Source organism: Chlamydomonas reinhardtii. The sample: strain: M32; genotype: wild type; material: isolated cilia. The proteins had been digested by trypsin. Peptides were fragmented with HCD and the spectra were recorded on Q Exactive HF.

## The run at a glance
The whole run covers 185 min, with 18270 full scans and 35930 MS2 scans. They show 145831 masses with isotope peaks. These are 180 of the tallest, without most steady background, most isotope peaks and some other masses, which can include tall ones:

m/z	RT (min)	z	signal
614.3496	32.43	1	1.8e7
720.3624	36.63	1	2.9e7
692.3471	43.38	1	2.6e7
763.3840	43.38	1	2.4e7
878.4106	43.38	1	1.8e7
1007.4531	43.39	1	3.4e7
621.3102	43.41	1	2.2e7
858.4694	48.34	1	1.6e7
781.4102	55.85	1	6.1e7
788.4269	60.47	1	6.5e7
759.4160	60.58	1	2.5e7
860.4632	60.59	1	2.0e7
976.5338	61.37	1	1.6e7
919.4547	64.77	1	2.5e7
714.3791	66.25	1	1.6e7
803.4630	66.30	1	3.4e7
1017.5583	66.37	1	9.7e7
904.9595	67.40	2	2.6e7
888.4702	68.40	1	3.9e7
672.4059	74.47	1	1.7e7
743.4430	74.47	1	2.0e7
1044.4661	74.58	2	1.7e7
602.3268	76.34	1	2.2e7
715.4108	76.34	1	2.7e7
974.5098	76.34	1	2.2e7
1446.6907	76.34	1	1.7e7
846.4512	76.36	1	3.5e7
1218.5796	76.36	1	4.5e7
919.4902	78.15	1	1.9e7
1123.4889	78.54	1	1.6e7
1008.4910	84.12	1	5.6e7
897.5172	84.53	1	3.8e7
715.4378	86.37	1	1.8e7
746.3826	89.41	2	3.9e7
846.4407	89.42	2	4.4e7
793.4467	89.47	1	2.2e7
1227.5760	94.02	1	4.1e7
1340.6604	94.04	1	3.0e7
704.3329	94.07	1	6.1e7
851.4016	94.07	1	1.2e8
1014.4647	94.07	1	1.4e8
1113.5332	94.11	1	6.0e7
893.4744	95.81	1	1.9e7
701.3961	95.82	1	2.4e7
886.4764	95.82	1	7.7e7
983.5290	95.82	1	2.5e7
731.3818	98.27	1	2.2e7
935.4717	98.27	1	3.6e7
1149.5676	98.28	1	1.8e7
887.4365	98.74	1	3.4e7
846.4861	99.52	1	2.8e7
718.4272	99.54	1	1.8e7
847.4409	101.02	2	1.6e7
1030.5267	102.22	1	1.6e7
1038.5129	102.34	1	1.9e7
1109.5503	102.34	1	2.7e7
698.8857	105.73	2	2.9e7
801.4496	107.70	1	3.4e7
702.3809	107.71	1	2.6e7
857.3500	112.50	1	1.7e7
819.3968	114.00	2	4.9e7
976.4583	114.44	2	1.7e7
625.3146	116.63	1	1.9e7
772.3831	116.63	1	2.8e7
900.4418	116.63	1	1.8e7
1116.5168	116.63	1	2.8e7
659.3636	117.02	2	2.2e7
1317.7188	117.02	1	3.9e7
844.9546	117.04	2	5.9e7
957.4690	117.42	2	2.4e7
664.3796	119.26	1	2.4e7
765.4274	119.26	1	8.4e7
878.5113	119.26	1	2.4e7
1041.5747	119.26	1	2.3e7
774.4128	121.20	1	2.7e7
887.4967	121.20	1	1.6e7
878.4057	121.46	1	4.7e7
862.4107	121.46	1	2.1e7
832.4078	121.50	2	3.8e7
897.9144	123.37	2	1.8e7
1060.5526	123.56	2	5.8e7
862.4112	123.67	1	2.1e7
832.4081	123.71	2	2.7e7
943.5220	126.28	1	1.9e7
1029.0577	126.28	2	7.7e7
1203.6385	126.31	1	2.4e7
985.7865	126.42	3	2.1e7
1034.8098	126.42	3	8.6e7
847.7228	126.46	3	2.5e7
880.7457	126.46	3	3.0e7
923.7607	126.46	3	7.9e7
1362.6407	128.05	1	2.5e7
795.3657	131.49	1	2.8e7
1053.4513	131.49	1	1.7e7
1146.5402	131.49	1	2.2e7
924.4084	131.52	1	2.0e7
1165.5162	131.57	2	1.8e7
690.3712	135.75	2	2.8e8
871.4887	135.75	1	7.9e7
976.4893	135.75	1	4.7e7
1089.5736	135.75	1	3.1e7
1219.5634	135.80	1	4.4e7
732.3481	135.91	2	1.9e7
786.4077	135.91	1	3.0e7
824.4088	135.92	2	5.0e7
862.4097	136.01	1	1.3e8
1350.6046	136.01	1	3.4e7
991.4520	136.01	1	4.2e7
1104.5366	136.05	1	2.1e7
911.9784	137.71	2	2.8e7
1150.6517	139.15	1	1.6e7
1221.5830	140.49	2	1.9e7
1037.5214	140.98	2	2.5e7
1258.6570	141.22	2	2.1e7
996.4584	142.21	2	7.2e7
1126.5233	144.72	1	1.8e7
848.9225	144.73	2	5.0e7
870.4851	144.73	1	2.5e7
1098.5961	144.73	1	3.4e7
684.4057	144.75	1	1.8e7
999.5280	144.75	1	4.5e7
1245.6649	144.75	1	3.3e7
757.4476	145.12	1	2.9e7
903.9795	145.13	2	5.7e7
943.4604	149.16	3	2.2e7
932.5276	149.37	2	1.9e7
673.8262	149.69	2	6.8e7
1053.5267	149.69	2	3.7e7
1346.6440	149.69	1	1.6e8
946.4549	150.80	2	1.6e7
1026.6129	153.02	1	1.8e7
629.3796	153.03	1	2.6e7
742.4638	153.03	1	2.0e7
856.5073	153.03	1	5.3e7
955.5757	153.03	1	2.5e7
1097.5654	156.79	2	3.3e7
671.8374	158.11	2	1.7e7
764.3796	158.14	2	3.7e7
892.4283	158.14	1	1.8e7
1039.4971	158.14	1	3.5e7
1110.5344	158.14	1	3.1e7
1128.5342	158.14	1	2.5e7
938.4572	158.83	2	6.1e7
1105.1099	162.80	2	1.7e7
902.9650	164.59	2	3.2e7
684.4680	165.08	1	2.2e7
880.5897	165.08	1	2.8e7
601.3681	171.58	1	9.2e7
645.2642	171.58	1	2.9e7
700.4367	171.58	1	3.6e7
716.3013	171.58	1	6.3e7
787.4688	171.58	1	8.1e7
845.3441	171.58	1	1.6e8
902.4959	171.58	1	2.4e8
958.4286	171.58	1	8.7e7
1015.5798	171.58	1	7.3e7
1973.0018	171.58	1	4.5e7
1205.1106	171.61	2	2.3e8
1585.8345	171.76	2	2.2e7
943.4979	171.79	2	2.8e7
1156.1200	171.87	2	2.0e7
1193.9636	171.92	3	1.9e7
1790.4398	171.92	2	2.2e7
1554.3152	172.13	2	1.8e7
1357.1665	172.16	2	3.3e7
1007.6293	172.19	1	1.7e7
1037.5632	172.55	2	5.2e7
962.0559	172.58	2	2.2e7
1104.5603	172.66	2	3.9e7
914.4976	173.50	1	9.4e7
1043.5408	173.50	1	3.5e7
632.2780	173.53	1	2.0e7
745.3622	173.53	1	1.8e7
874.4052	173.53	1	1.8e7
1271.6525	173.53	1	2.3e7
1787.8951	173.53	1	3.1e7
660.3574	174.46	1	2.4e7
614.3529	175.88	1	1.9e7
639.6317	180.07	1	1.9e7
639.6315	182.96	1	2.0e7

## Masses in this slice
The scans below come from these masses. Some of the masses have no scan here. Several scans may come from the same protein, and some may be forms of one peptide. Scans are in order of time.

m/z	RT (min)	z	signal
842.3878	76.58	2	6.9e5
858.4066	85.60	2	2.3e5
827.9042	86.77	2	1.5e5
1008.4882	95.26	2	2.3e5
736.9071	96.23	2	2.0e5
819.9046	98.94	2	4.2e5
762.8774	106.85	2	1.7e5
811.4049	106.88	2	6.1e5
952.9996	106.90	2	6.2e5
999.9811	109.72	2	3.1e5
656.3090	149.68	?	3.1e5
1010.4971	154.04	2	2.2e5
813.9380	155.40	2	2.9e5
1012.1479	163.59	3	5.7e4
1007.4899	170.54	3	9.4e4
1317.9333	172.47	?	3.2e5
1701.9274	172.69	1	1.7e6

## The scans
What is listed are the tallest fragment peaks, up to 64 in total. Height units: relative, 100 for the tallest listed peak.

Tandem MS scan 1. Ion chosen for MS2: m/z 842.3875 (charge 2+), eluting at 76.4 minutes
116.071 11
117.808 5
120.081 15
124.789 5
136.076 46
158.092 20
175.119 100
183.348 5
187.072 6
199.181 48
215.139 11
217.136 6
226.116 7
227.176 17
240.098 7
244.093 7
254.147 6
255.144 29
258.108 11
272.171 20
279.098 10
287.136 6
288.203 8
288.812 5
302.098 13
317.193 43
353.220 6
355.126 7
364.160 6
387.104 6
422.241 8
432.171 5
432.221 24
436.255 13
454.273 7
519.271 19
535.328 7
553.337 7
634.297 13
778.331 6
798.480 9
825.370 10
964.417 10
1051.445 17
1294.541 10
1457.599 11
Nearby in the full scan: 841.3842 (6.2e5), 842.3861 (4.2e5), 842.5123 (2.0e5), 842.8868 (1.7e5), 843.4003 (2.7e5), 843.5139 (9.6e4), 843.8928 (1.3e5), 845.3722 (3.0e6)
Match: IIYDQSNTDDC(+57.02)ALR, 0.99
Protein: Uncharacterized protein (CHLRE_17g712900v5, A8JDF0)
Fragment annotation:
y1	175.119
y2	288.203
y4	519.271
y5	634.297
y8	964.417
y9	1051.445
y11	1294.541
y12	1457.599
b2	227.176
y1-NH3	158.092
a2	199.181
int. DQ	244.093
int. YD	279.098
imm Y	136.076

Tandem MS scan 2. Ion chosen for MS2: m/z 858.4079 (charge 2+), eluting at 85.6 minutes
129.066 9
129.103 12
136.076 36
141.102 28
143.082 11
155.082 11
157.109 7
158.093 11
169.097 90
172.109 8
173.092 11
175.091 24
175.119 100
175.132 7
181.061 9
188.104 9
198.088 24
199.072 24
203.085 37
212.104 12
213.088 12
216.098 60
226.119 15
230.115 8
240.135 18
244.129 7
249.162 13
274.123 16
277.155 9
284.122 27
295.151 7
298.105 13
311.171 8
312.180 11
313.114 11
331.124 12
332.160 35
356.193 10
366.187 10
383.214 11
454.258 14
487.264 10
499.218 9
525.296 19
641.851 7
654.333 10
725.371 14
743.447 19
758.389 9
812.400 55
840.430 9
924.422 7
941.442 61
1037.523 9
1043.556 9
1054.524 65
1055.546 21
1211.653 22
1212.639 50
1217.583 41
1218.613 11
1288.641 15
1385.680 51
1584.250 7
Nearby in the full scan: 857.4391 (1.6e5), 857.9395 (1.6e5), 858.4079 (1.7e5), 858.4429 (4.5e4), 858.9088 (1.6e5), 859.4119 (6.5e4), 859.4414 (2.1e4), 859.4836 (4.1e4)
Match: NTDPAYLESAEAAAHR, 0.99
Protein: Cilia- and flagella-associated protein 70 (CFAP70, A8ITV9)
Fragment annotation:
y1	175.119
y2	312.180
y3	383.214
y4	454.258
y5	525.296
y6	654.333
y7	725.371
y8	812.400
y9	941.442
y10	1054.524
y11	1217.583
y12	1288.641
y13	1385.680
b2	216.098
b3	331.124
b5	499.218
y1-H2O	157.109
y1-NH3	158.093
y2-NH3	295.151
y3-NH3	366.187
y9-NH3	924.422
b2-H2O	198.088
b2-NH3	199.072
b3-H2O	313.114
a2	188.104
int. PA-CO	141.102
int. AA	143.082
int. PA	169.097
int. DP	213.088
int. YL-CO	249.162
int. YL	277.155
int. DPA	284.122
int. PAY	332.160
imm Y	136.076

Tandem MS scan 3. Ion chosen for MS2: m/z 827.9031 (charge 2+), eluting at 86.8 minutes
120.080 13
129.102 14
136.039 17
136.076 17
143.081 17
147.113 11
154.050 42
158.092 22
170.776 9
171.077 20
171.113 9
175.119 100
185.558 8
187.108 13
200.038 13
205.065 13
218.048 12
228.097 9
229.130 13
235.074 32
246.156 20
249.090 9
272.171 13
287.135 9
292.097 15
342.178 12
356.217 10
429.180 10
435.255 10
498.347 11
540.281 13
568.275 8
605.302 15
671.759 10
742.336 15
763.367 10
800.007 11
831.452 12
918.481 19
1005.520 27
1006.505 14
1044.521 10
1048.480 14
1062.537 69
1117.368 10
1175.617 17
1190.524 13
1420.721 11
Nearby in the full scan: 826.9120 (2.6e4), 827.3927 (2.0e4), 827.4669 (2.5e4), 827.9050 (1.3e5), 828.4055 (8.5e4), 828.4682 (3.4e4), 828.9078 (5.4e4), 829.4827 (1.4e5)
Match: SM(+15.99)GSTLGSSGGGAMLVAR, 0.99
Protein: Uncharacterized protein (CHLRE_07g335750v5, A8JCJ2)
Fragment annotation:
y1	175.119
y2	246.156
y9	831.452
y10	918.481
y11	1005.520
y12	1062.537
y13	1175.617
y16	1420.721
b2	235.074
b3	292.097
y1-NH3	158.092
y2-NH3	229.130
y12-H2O	1044.521
b2-CH4SO	171.077
b3-CH4SO	228.097
int. LG	171.113
int. M(+15.99)G	205.065

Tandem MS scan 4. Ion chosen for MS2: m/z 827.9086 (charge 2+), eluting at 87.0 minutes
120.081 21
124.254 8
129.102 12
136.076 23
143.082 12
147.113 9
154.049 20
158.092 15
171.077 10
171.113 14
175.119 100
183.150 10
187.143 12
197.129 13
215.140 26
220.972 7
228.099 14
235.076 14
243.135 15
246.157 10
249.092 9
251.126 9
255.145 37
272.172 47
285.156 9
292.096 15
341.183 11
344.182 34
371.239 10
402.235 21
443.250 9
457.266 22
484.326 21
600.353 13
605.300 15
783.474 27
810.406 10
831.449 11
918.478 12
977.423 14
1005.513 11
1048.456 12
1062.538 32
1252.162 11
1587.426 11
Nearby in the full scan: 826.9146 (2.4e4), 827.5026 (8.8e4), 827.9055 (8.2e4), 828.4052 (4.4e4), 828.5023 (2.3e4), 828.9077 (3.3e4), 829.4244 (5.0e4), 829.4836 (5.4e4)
Same precursor as scan 3 and at about the same time. Shared peaks include scan 3's b2, b3, y1, y2, y9, y10, y11 and y12.
Match: SM(+15.99)GSTLGSSGGGAMLVAR, 0.90
Protein: Uncharacterized protein (CHLRE_07g335750v5, A8JCJ2)
Fragment annotation:
y1	175.119
y2	246.157
y9	831.449
y10	918.478
y11	1005.513
y12	1062.538
b2	235.076
b3	292.096
y1-NH3	158.092
b2-CH4SO	171.077
b3-CH4SO	228.099

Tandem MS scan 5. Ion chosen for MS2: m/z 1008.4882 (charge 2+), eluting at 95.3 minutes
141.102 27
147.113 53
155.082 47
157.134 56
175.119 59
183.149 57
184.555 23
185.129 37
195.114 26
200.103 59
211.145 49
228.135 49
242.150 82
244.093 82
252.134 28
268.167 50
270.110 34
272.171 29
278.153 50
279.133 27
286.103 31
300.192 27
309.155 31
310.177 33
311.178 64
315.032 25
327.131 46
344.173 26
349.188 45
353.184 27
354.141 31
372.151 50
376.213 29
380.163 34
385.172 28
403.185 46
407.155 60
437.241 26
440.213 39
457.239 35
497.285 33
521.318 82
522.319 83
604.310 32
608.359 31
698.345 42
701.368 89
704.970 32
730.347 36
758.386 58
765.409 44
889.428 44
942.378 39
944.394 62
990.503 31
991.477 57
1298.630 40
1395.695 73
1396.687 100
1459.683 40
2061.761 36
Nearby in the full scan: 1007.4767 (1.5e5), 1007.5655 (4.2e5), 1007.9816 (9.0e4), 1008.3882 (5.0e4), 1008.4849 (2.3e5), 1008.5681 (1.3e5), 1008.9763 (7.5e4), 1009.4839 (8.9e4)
Match: ALGADGAPPGTAM(+15.99)MGPPGTAMK at M+1, 0.85
Protein: Uncharacterized protein (CHLRE_07g335750v5, A8JCJ2)
Fragment annotation:
y1	147.113
y2	278.153
y3	349.188
y6	604.310
y7	701.368
y8	758.386
y9	889.428
y15	1459.683
y15^2+	730.347
b2	185.129
b3	242.150
y14-CH4SO	1298.630
y15-CH4SO^2+	698.345
a2	157.134
int. GAD	244.093
int. PPG	252.134
int. GPPG	309.155
int. PPGT	353.184

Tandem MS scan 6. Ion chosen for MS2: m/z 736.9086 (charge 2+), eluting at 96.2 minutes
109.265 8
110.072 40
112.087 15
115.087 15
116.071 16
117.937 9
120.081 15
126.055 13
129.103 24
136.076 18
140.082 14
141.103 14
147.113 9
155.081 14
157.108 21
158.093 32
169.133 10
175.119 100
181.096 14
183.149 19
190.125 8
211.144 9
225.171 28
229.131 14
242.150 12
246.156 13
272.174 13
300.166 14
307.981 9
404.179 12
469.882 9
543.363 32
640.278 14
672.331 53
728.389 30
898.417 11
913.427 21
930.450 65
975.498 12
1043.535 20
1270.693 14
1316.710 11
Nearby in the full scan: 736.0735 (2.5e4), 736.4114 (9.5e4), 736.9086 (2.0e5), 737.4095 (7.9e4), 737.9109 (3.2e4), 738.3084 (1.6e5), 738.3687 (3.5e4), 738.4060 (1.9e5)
Match: RLEVTESDLIAAR, 0.99
Protein: Uncharacterized protein (CHLRE_06g275950v5, A0A2K3DNN1)
Fragment annotation:
y1	175.119
y2	246.156
y5	543.363
y9	975.498
y12	1316.710
b6	728.389
b8	930.450
b9	1043.535
y1-H2O	157.108
y1-NH3	158.093
y2-NH3	229.131
y3-NH3	300.166
b8-NH3	913.427
imm R-NH3	112.087

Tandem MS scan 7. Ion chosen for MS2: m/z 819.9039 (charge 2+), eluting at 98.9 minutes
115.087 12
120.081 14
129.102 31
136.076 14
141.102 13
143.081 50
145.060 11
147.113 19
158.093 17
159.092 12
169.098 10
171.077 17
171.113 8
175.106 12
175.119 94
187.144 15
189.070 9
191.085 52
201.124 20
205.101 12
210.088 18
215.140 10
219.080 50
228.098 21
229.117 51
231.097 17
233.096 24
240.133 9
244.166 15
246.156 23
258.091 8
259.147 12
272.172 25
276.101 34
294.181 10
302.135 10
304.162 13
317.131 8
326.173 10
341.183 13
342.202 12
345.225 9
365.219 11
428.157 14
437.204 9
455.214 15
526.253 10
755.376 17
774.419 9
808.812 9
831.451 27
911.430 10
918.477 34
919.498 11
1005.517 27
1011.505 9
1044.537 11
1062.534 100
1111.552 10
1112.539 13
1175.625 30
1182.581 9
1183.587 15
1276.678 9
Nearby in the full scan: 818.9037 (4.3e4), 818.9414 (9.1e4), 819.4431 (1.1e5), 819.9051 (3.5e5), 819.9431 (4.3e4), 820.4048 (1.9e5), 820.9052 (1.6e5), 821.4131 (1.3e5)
Compared with scan 3, the neutral mass is about 16.00 Da lighter. Recurring here: that scan's y1, y2, y9, y10, y11, y12 and y13. Moved by the same mass: scan 3's b2 to 219.080, b3 to 276.101.
Match: SMGSTLGSSGGGAMLVAR, 0.99
Protein: Uncharacterized protein (CHLRE_07g335750v5, A8JCJ2)
Fragment annotation:
y1	175.119
y2	246.156
y3	345.225
y9	831.451
y10	918.477
y11	1005.517
y12	1062.534
y13	1175.625
y14	1276.678
b2	219.080
b3	276.101
y1-NH3	158.093
b3-H2O	258.091
a2	191.085
int. GS	145.060
int. LG	171.113
int. TL-CO	187.144
int. MG	189.070
int. TL	215.140
int. GGAM	317.131

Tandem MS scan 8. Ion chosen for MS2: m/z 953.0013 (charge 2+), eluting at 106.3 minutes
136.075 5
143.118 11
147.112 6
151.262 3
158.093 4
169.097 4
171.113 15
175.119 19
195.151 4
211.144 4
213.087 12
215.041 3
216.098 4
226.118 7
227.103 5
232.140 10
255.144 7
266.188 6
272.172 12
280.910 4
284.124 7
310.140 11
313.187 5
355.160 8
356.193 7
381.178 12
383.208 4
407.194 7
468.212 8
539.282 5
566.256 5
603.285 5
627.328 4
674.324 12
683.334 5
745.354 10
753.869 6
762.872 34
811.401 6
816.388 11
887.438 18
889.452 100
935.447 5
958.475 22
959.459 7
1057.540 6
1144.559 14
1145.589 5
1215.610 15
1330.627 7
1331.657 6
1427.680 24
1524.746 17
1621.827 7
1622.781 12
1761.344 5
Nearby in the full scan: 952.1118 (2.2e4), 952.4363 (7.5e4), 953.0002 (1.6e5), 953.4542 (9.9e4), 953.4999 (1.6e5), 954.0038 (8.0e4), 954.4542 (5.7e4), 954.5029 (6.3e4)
Match: AVLPPPDASVAAAAAGGGAEGR, 0.99
Protein: Cilia- and flagella-associated protein 70 (CFAP70, A8ITV9)
Fragment annotation:
y1	175.119
y2	232.140
y7	603.285
y8	674.324
y9	745.354
y10	816.388
y11	887.438
y12	958.475
y13	1057.540
y14	1144.559
y15	1215.610
y16	1330.627
y17	1427.680
y18	1524.746
y18^2+	762.872
y19^2+	811.401
b2	171.113
y1-NH3	158.093
y18-H2O^2+	753.869
b3-H2O	266.188
a2	143.118
int. LP	211.144
int. PD	213.087
int. PDA	284.124
int. PPD	310.140
int. VAAA	313.187
int. PPDA	381.178
int. PPPD	407.194
int. PPDAS	468.212

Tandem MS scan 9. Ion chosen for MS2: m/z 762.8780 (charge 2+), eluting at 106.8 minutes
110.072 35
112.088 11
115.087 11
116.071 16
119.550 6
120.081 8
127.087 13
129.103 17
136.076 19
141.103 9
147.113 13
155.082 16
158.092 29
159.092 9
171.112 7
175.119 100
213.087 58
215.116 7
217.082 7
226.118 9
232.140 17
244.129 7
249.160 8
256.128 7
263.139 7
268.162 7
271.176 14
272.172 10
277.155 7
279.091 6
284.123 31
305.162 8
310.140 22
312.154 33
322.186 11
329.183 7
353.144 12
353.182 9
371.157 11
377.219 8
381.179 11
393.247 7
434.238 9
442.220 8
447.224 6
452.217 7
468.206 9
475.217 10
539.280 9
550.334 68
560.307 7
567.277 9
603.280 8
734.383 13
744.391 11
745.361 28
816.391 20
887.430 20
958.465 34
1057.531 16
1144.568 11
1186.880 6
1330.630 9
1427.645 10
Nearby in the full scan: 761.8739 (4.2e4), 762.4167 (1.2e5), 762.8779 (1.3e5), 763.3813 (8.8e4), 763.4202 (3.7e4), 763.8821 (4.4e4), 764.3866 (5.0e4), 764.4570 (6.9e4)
Relative to scan 8, this peptide measures about 380.25 Da lighter. Shared peaks include scan 8's y7, y9, y10, y11, y12, y13, y14 and y16.
Match: PPDASVAAAAAGGGAEGR, 0.99
Protein: Cilia- and flagella-associated protein 70 (CFAP70, A8ITV9)
Fragment annotation:
y1	175.119
y2	232.140
y7	603.280
y9	745.361
y10	816.391
y11	887.430
y12	958.465
y13	1057.531
y14	1144.568
y16	1330.630
b3	310.140
b4	381.179
b5	468.206
b6	567.277
y1-NH3	158.092
y2-NH3	215.116
a4	353.182
a6	539.280
int. PDA	284.123
int. ASVA	329.183
int. PDAS	371.157
imm R-NH3	112.088

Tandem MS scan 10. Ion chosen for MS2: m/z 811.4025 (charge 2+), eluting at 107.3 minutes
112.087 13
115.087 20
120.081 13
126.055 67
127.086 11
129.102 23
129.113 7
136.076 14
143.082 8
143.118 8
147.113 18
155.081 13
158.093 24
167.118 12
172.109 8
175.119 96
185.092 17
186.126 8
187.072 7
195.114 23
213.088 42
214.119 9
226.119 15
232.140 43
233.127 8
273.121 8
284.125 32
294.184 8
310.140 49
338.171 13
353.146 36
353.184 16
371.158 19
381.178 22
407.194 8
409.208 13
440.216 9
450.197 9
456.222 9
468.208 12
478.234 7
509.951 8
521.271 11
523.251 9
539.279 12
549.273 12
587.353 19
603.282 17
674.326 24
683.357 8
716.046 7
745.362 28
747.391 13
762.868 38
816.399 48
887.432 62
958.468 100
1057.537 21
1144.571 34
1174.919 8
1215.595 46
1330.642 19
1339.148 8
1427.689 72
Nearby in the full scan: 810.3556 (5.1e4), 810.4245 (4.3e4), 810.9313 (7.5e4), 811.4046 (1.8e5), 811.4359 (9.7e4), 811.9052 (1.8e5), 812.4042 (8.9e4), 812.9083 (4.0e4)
Relative to scan 9, this peptide measures about 97.05 Da heavier. The two peak together, so the shorter may have broken off the longer in the ion source. Shared peaks include that scan's y7, y9, y10, y11, y12, y13, y14 and y16. Moved by the same mass: that scan's b3 to 407.194 (b4 here), b4 to 478.234 (b5 here).
Match: PPPDASVAAAAAGGGAEGR, 0.99
Protein: Cilia- and flagella-associated protein 70 (CFAP70, A8ITV9)
Fragment annotation:
y1	175.119
y2	232.140
y7	603.282
y8	674.326
y9	745.362
y10	816.399
y11	887.432
y12	958.468
y13	1057.537
y14	1144.571
y15	1215.595
y16	1330.642
y17	1427.689
y18^2+	762.868
b2	195.114
b4	407.194
b5	478.234
y1-NH3	158.093
a2	167.118
int. AA-CO	115.087
int. AA	143.082
int. PD-CO	185.092
int. DA	187.072
int. PD	213.088
int. AAA	214.119
int. PDA	284.125
int. PPD	310.140
int. PDAS	371.158
int. PPDA	381.178
int. PPDAS	468.208
imm R-NH3	112.087
imm R	129.113

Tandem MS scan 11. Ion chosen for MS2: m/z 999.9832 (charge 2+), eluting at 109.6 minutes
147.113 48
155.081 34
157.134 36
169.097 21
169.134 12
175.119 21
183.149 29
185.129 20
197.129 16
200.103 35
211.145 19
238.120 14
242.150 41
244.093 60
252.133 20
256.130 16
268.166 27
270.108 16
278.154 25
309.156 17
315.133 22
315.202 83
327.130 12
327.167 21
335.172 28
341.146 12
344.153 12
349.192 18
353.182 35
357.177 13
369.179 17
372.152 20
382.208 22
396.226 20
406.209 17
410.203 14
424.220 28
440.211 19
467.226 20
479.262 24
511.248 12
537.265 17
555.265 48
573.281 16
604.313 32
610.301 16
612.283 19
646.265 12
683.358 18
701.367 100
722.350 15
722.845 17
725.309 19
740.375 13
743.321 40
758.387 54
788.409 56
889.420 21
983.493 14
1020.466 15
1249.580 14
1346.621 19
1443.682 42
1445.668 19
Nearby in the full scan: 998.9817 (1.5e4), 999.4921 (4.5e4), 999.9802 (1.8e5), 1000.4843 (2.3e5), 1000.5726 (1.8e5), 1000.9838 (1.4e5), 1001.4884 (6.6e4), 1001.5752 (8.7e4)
Match: ALGADGAPPGTAMMGPPGTAMK, 0.99
Protein: Uncharacterized protein (CHLRE_07g335750v5, A8JCJ2)
Fragment annotation:
y1	147.113
y2	278.154
y3	349.192
y6	604.313
y7	701.367
y8	758.387
y9	889.420
y10	1020.466
y13	1249.580
y14	1346.621
y15	1443.682
y15^2+	722.350
b2	185.129
b3	242.150
y7-H2O	683.358
y8-H2O	740.375
b5-H2O	410.203
b6-H2O	467.226
a2	157.134
int. PGT-H2O	238.120
int. GAD	244.093
int. PPG	252.133
int. PGT	256.130
int. GPPG	309.156
int. ADGA	315.133
int. PGTA	327.167
int. DGAP	341.146
int. PPGT	353.182
int. LGAD	357.177
int. PPGTA	424.220
y15^2+ isotope	722.845

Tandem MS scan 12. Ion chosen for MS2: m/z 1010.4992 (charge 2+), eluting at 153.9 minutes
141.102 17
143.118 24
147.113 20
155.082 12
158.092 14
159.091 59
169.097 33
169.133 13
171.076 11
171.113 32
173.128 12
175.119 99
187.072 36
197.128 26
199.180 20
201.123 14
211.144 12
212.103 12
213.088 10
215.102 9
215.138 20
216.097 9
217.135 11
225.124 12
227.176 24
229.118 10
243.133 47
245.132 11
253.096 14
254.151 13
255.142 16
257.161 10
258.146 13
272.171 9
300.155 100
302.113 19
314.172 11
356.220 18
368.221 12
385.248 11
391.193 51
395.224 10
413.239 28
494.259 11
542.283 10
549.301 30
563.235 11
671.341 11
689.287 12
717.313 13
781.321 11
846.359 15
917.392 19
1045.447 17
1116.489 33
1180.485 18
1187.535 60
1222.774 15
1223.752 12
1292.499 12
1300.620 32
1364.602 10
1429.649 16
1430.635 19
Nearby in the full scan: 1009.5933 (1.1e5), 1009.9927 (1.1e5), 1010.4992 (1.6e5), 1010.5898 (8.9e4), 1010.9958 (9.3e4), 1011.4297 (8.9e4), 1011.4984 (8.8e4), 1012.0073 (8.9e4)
Match: LGELLELAAQAEAM(+15.99)GDTDR at M+1, 0.98
Protein: Cilia- and flagella-associated protein 70 (CFAP70, A8ITV9)
Fragment annotation:
y1	175.119
y3	391.193
y5	563.235
y7	781.321
y11	1180.485
y13	1364.602
b2	171.113
b3	300.155
b4	413.239
y1-NH3	158.092
y7-CH4SO	717.313
y8-CH4SO	846.359
y9-CH4SO	917.392
y10-CH4SO	1045.447
y11-CH4SO	1116.489
y12-CH4SO	1187.535
y13-CH4SO	1300.620
y14-CH4SO	1429.649
b4-H2O	395.224
a2	143.118
int. ELA	314.172
int. ELL	356.220

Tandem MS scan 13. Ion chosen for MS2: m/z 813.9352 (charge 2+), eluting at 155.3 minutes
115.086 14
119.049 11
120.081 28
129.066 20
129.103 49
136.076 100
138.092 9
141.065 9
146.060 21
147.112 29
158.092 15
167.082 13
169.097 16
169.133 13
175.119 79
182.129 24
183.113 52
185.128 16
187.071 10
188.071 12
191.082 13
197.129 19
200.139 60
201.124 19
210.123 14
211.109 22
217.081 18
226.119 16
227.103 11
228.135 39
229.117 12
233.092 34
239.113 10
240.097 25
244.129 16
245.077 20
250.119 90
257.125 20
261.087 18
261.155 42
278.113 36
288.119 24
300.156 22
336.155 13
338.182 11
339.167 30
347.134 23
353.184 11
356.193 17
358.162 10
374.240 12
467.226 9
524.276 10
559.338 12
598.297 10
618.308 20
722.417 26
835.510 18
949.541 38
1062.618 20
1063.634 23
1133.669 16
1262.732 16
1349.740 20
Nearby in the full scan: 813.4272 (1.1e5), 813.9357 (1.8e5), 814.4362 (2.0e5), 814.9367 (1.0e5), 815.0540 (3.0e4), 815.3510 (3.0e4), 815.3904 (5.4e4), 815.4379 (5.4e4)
Match: NYSEALNLYTAIVR, 0.99
Protein: Uncharacterized protein (CHLRE_07g335750v5, A8JCJ2)
Fragment annotation:
y1	175.119
y6	722.417
y7	835.510
y8	949.541
y9	1062.618
y10	1133.669
y12	1349.740
b2	278.113
y1-NH3	158.092
b2-NH3	261.087
b3-H2O	347.134
a2	250.119
int. SEA	288.119
int. YTA	336.155
imm Y	136.076

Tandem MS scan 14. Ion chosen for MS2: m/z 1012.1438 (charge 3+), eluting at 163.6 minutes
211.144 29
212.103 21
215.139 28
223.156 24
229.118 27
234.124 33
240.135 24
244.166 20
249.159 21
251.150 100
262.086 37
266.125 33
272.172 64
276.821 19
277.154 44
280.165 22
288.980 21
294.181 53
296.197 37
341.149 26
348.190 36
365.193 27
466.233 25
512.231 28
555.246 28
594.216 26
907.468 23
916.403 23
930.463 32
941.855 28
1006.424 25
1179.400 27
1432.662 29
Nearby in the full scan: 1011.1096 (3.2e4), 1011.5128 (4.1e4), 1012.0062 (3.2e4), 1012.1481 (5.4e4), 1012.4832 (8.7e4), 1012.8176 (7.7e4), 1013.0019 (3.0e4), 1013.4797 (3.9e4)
Match: LHNM(+15.99)VPDNVEVIHQIATTYDMMGDFK, 0.50 / LHNMVPDNVEVIHQIATTYDM(+15.99)MGDFK, 0.05
The doubt is over which residue is modified.
Protein: Uncharacterized protein (CHLRE_07g335750v5, A8JCJ2), if the peptide is right
Fragment annotation, assuming the first:
y2	294.181
y4	466.233
b2	251.150
b3	365.193
b4	512.231
y2-NH3	277.154
a2	223.156

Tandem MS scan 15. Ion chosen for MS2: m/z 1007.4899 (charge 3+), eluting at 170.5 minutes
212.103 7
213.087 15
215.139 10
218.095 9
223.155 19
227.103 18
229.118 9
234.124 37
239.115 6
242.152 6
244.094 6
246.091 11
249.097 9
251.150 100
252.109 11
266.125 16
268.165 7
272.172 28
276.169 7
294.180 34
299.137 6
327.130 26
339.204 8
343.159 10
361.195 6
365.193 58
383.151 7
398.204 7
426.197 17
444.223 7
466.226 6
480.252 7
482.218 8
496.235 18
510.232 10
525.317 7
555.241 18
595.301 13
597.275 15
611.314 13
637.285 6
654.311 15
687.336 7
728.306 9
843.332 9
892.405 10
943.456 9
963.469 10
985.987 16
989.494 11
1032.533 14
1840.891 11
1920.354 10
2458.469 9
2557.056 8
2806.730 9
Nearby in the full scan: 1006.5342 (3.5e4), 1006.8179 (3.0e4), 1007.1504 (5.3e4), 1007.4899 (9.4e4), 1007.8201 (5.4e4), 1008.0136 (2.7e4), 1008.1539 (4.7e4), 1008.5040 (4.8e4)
Match: LHNMVPDNVEVIHQIATTYDMMGDFK at M+2, 0.85
Protein: Uncharacterized protein (CHLRE_07g335750v5, A8JCJ2)
Fragment annotation:
y2	294.180
y4	466.226
y5	597.275
y5^2+	299.137
y6	728.306
y7	843.332
b2	251.150
b3	365.193
b4	496.235
b5	595.301
y2-H2O	276.169
a2	223.155
int. PDN	327.130
int. NVE	343.159
int. HNM	383.151
int. VPDN	426.197
int. HNMV	482.218
int. PDNVE	555.241
int. PDNVEV	654.311

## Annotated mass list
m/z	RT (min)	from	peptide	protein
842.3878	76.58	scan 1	IIYDQSNTDDC(+57.02)ALR	Uncharacterized protein (A8JDF0)
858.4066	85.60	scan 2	NTDPAYLESAEAAAHR	CFAP70
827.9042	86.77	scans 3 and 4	SM(+15.99)GSTLGSSGGGAMLVAR	Uncharacterized protein (A8JCJ2)
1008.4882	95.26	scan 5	ALGADGAPPGTAM(+15.99)MGPPGTAMK at M+1	Uncharacterized protein (A8JCJ2)
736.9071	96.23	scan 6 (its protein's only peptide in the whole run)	RLEVTESDLIAAR	Uncharacterized protein (A0A2K3DNN1) (rests on one peptide)
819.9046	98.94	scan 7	SMGSTLGSSGGGAMLVAR	Uncharacterized protein (A8JCJ2)
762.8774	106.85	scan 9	PPDASVAAAAAGGGAEGR	CFAP70
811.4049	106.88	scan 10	PPPDASVAAAAAGGGAEGR	CFAP70
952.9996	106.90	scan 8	AVLPPPDASVAAAAAGGGAEGR	CFAP70
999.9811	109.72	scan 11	ALGADGAPPGTAMMGPPGTAMK	Uncharacterized protein (A8JCJ2)
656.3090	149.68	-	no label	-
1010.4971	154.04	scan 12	LGELLELAAQAEAM(+15.99)GDTDR at M+1	CFAP70
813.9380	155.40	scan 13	NYSEALNLYTAIVR	Uncharacterized protein (A8JCJ2)
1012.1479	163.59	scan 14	LHNM(+15.99)VPDNVEVIHQIATTYDMMGDFK (uncertain)	Uncharacterized protein (A8JCJ2), if the peptide is right
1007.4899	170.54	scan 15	LHNMVPDNVEVIHQIATTYDMMGDFK at M+2	Uncharacterized protein (A8JCJ2)
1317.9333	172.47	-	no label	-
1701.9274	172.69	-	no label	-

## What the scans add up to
- Scans 2, 8, 9, 10 and 12: 5 peptides of Cilia- and flagella-associated protein 70 (CFAP70, A8ITV9). These scans cover residues 441-462, 550-568 and 635-650 of its 1104 residues.
- Scans 3, 4, 5, 7, 11, 13 and 15: 4 peptides of Uncharacterized protein (CHLRE_07g335750v5, A8JCJ2). These scans cover residues 32-53, 99-116, 200-213 and 533-558 of its 782 residues. Scan 14 may belong here too.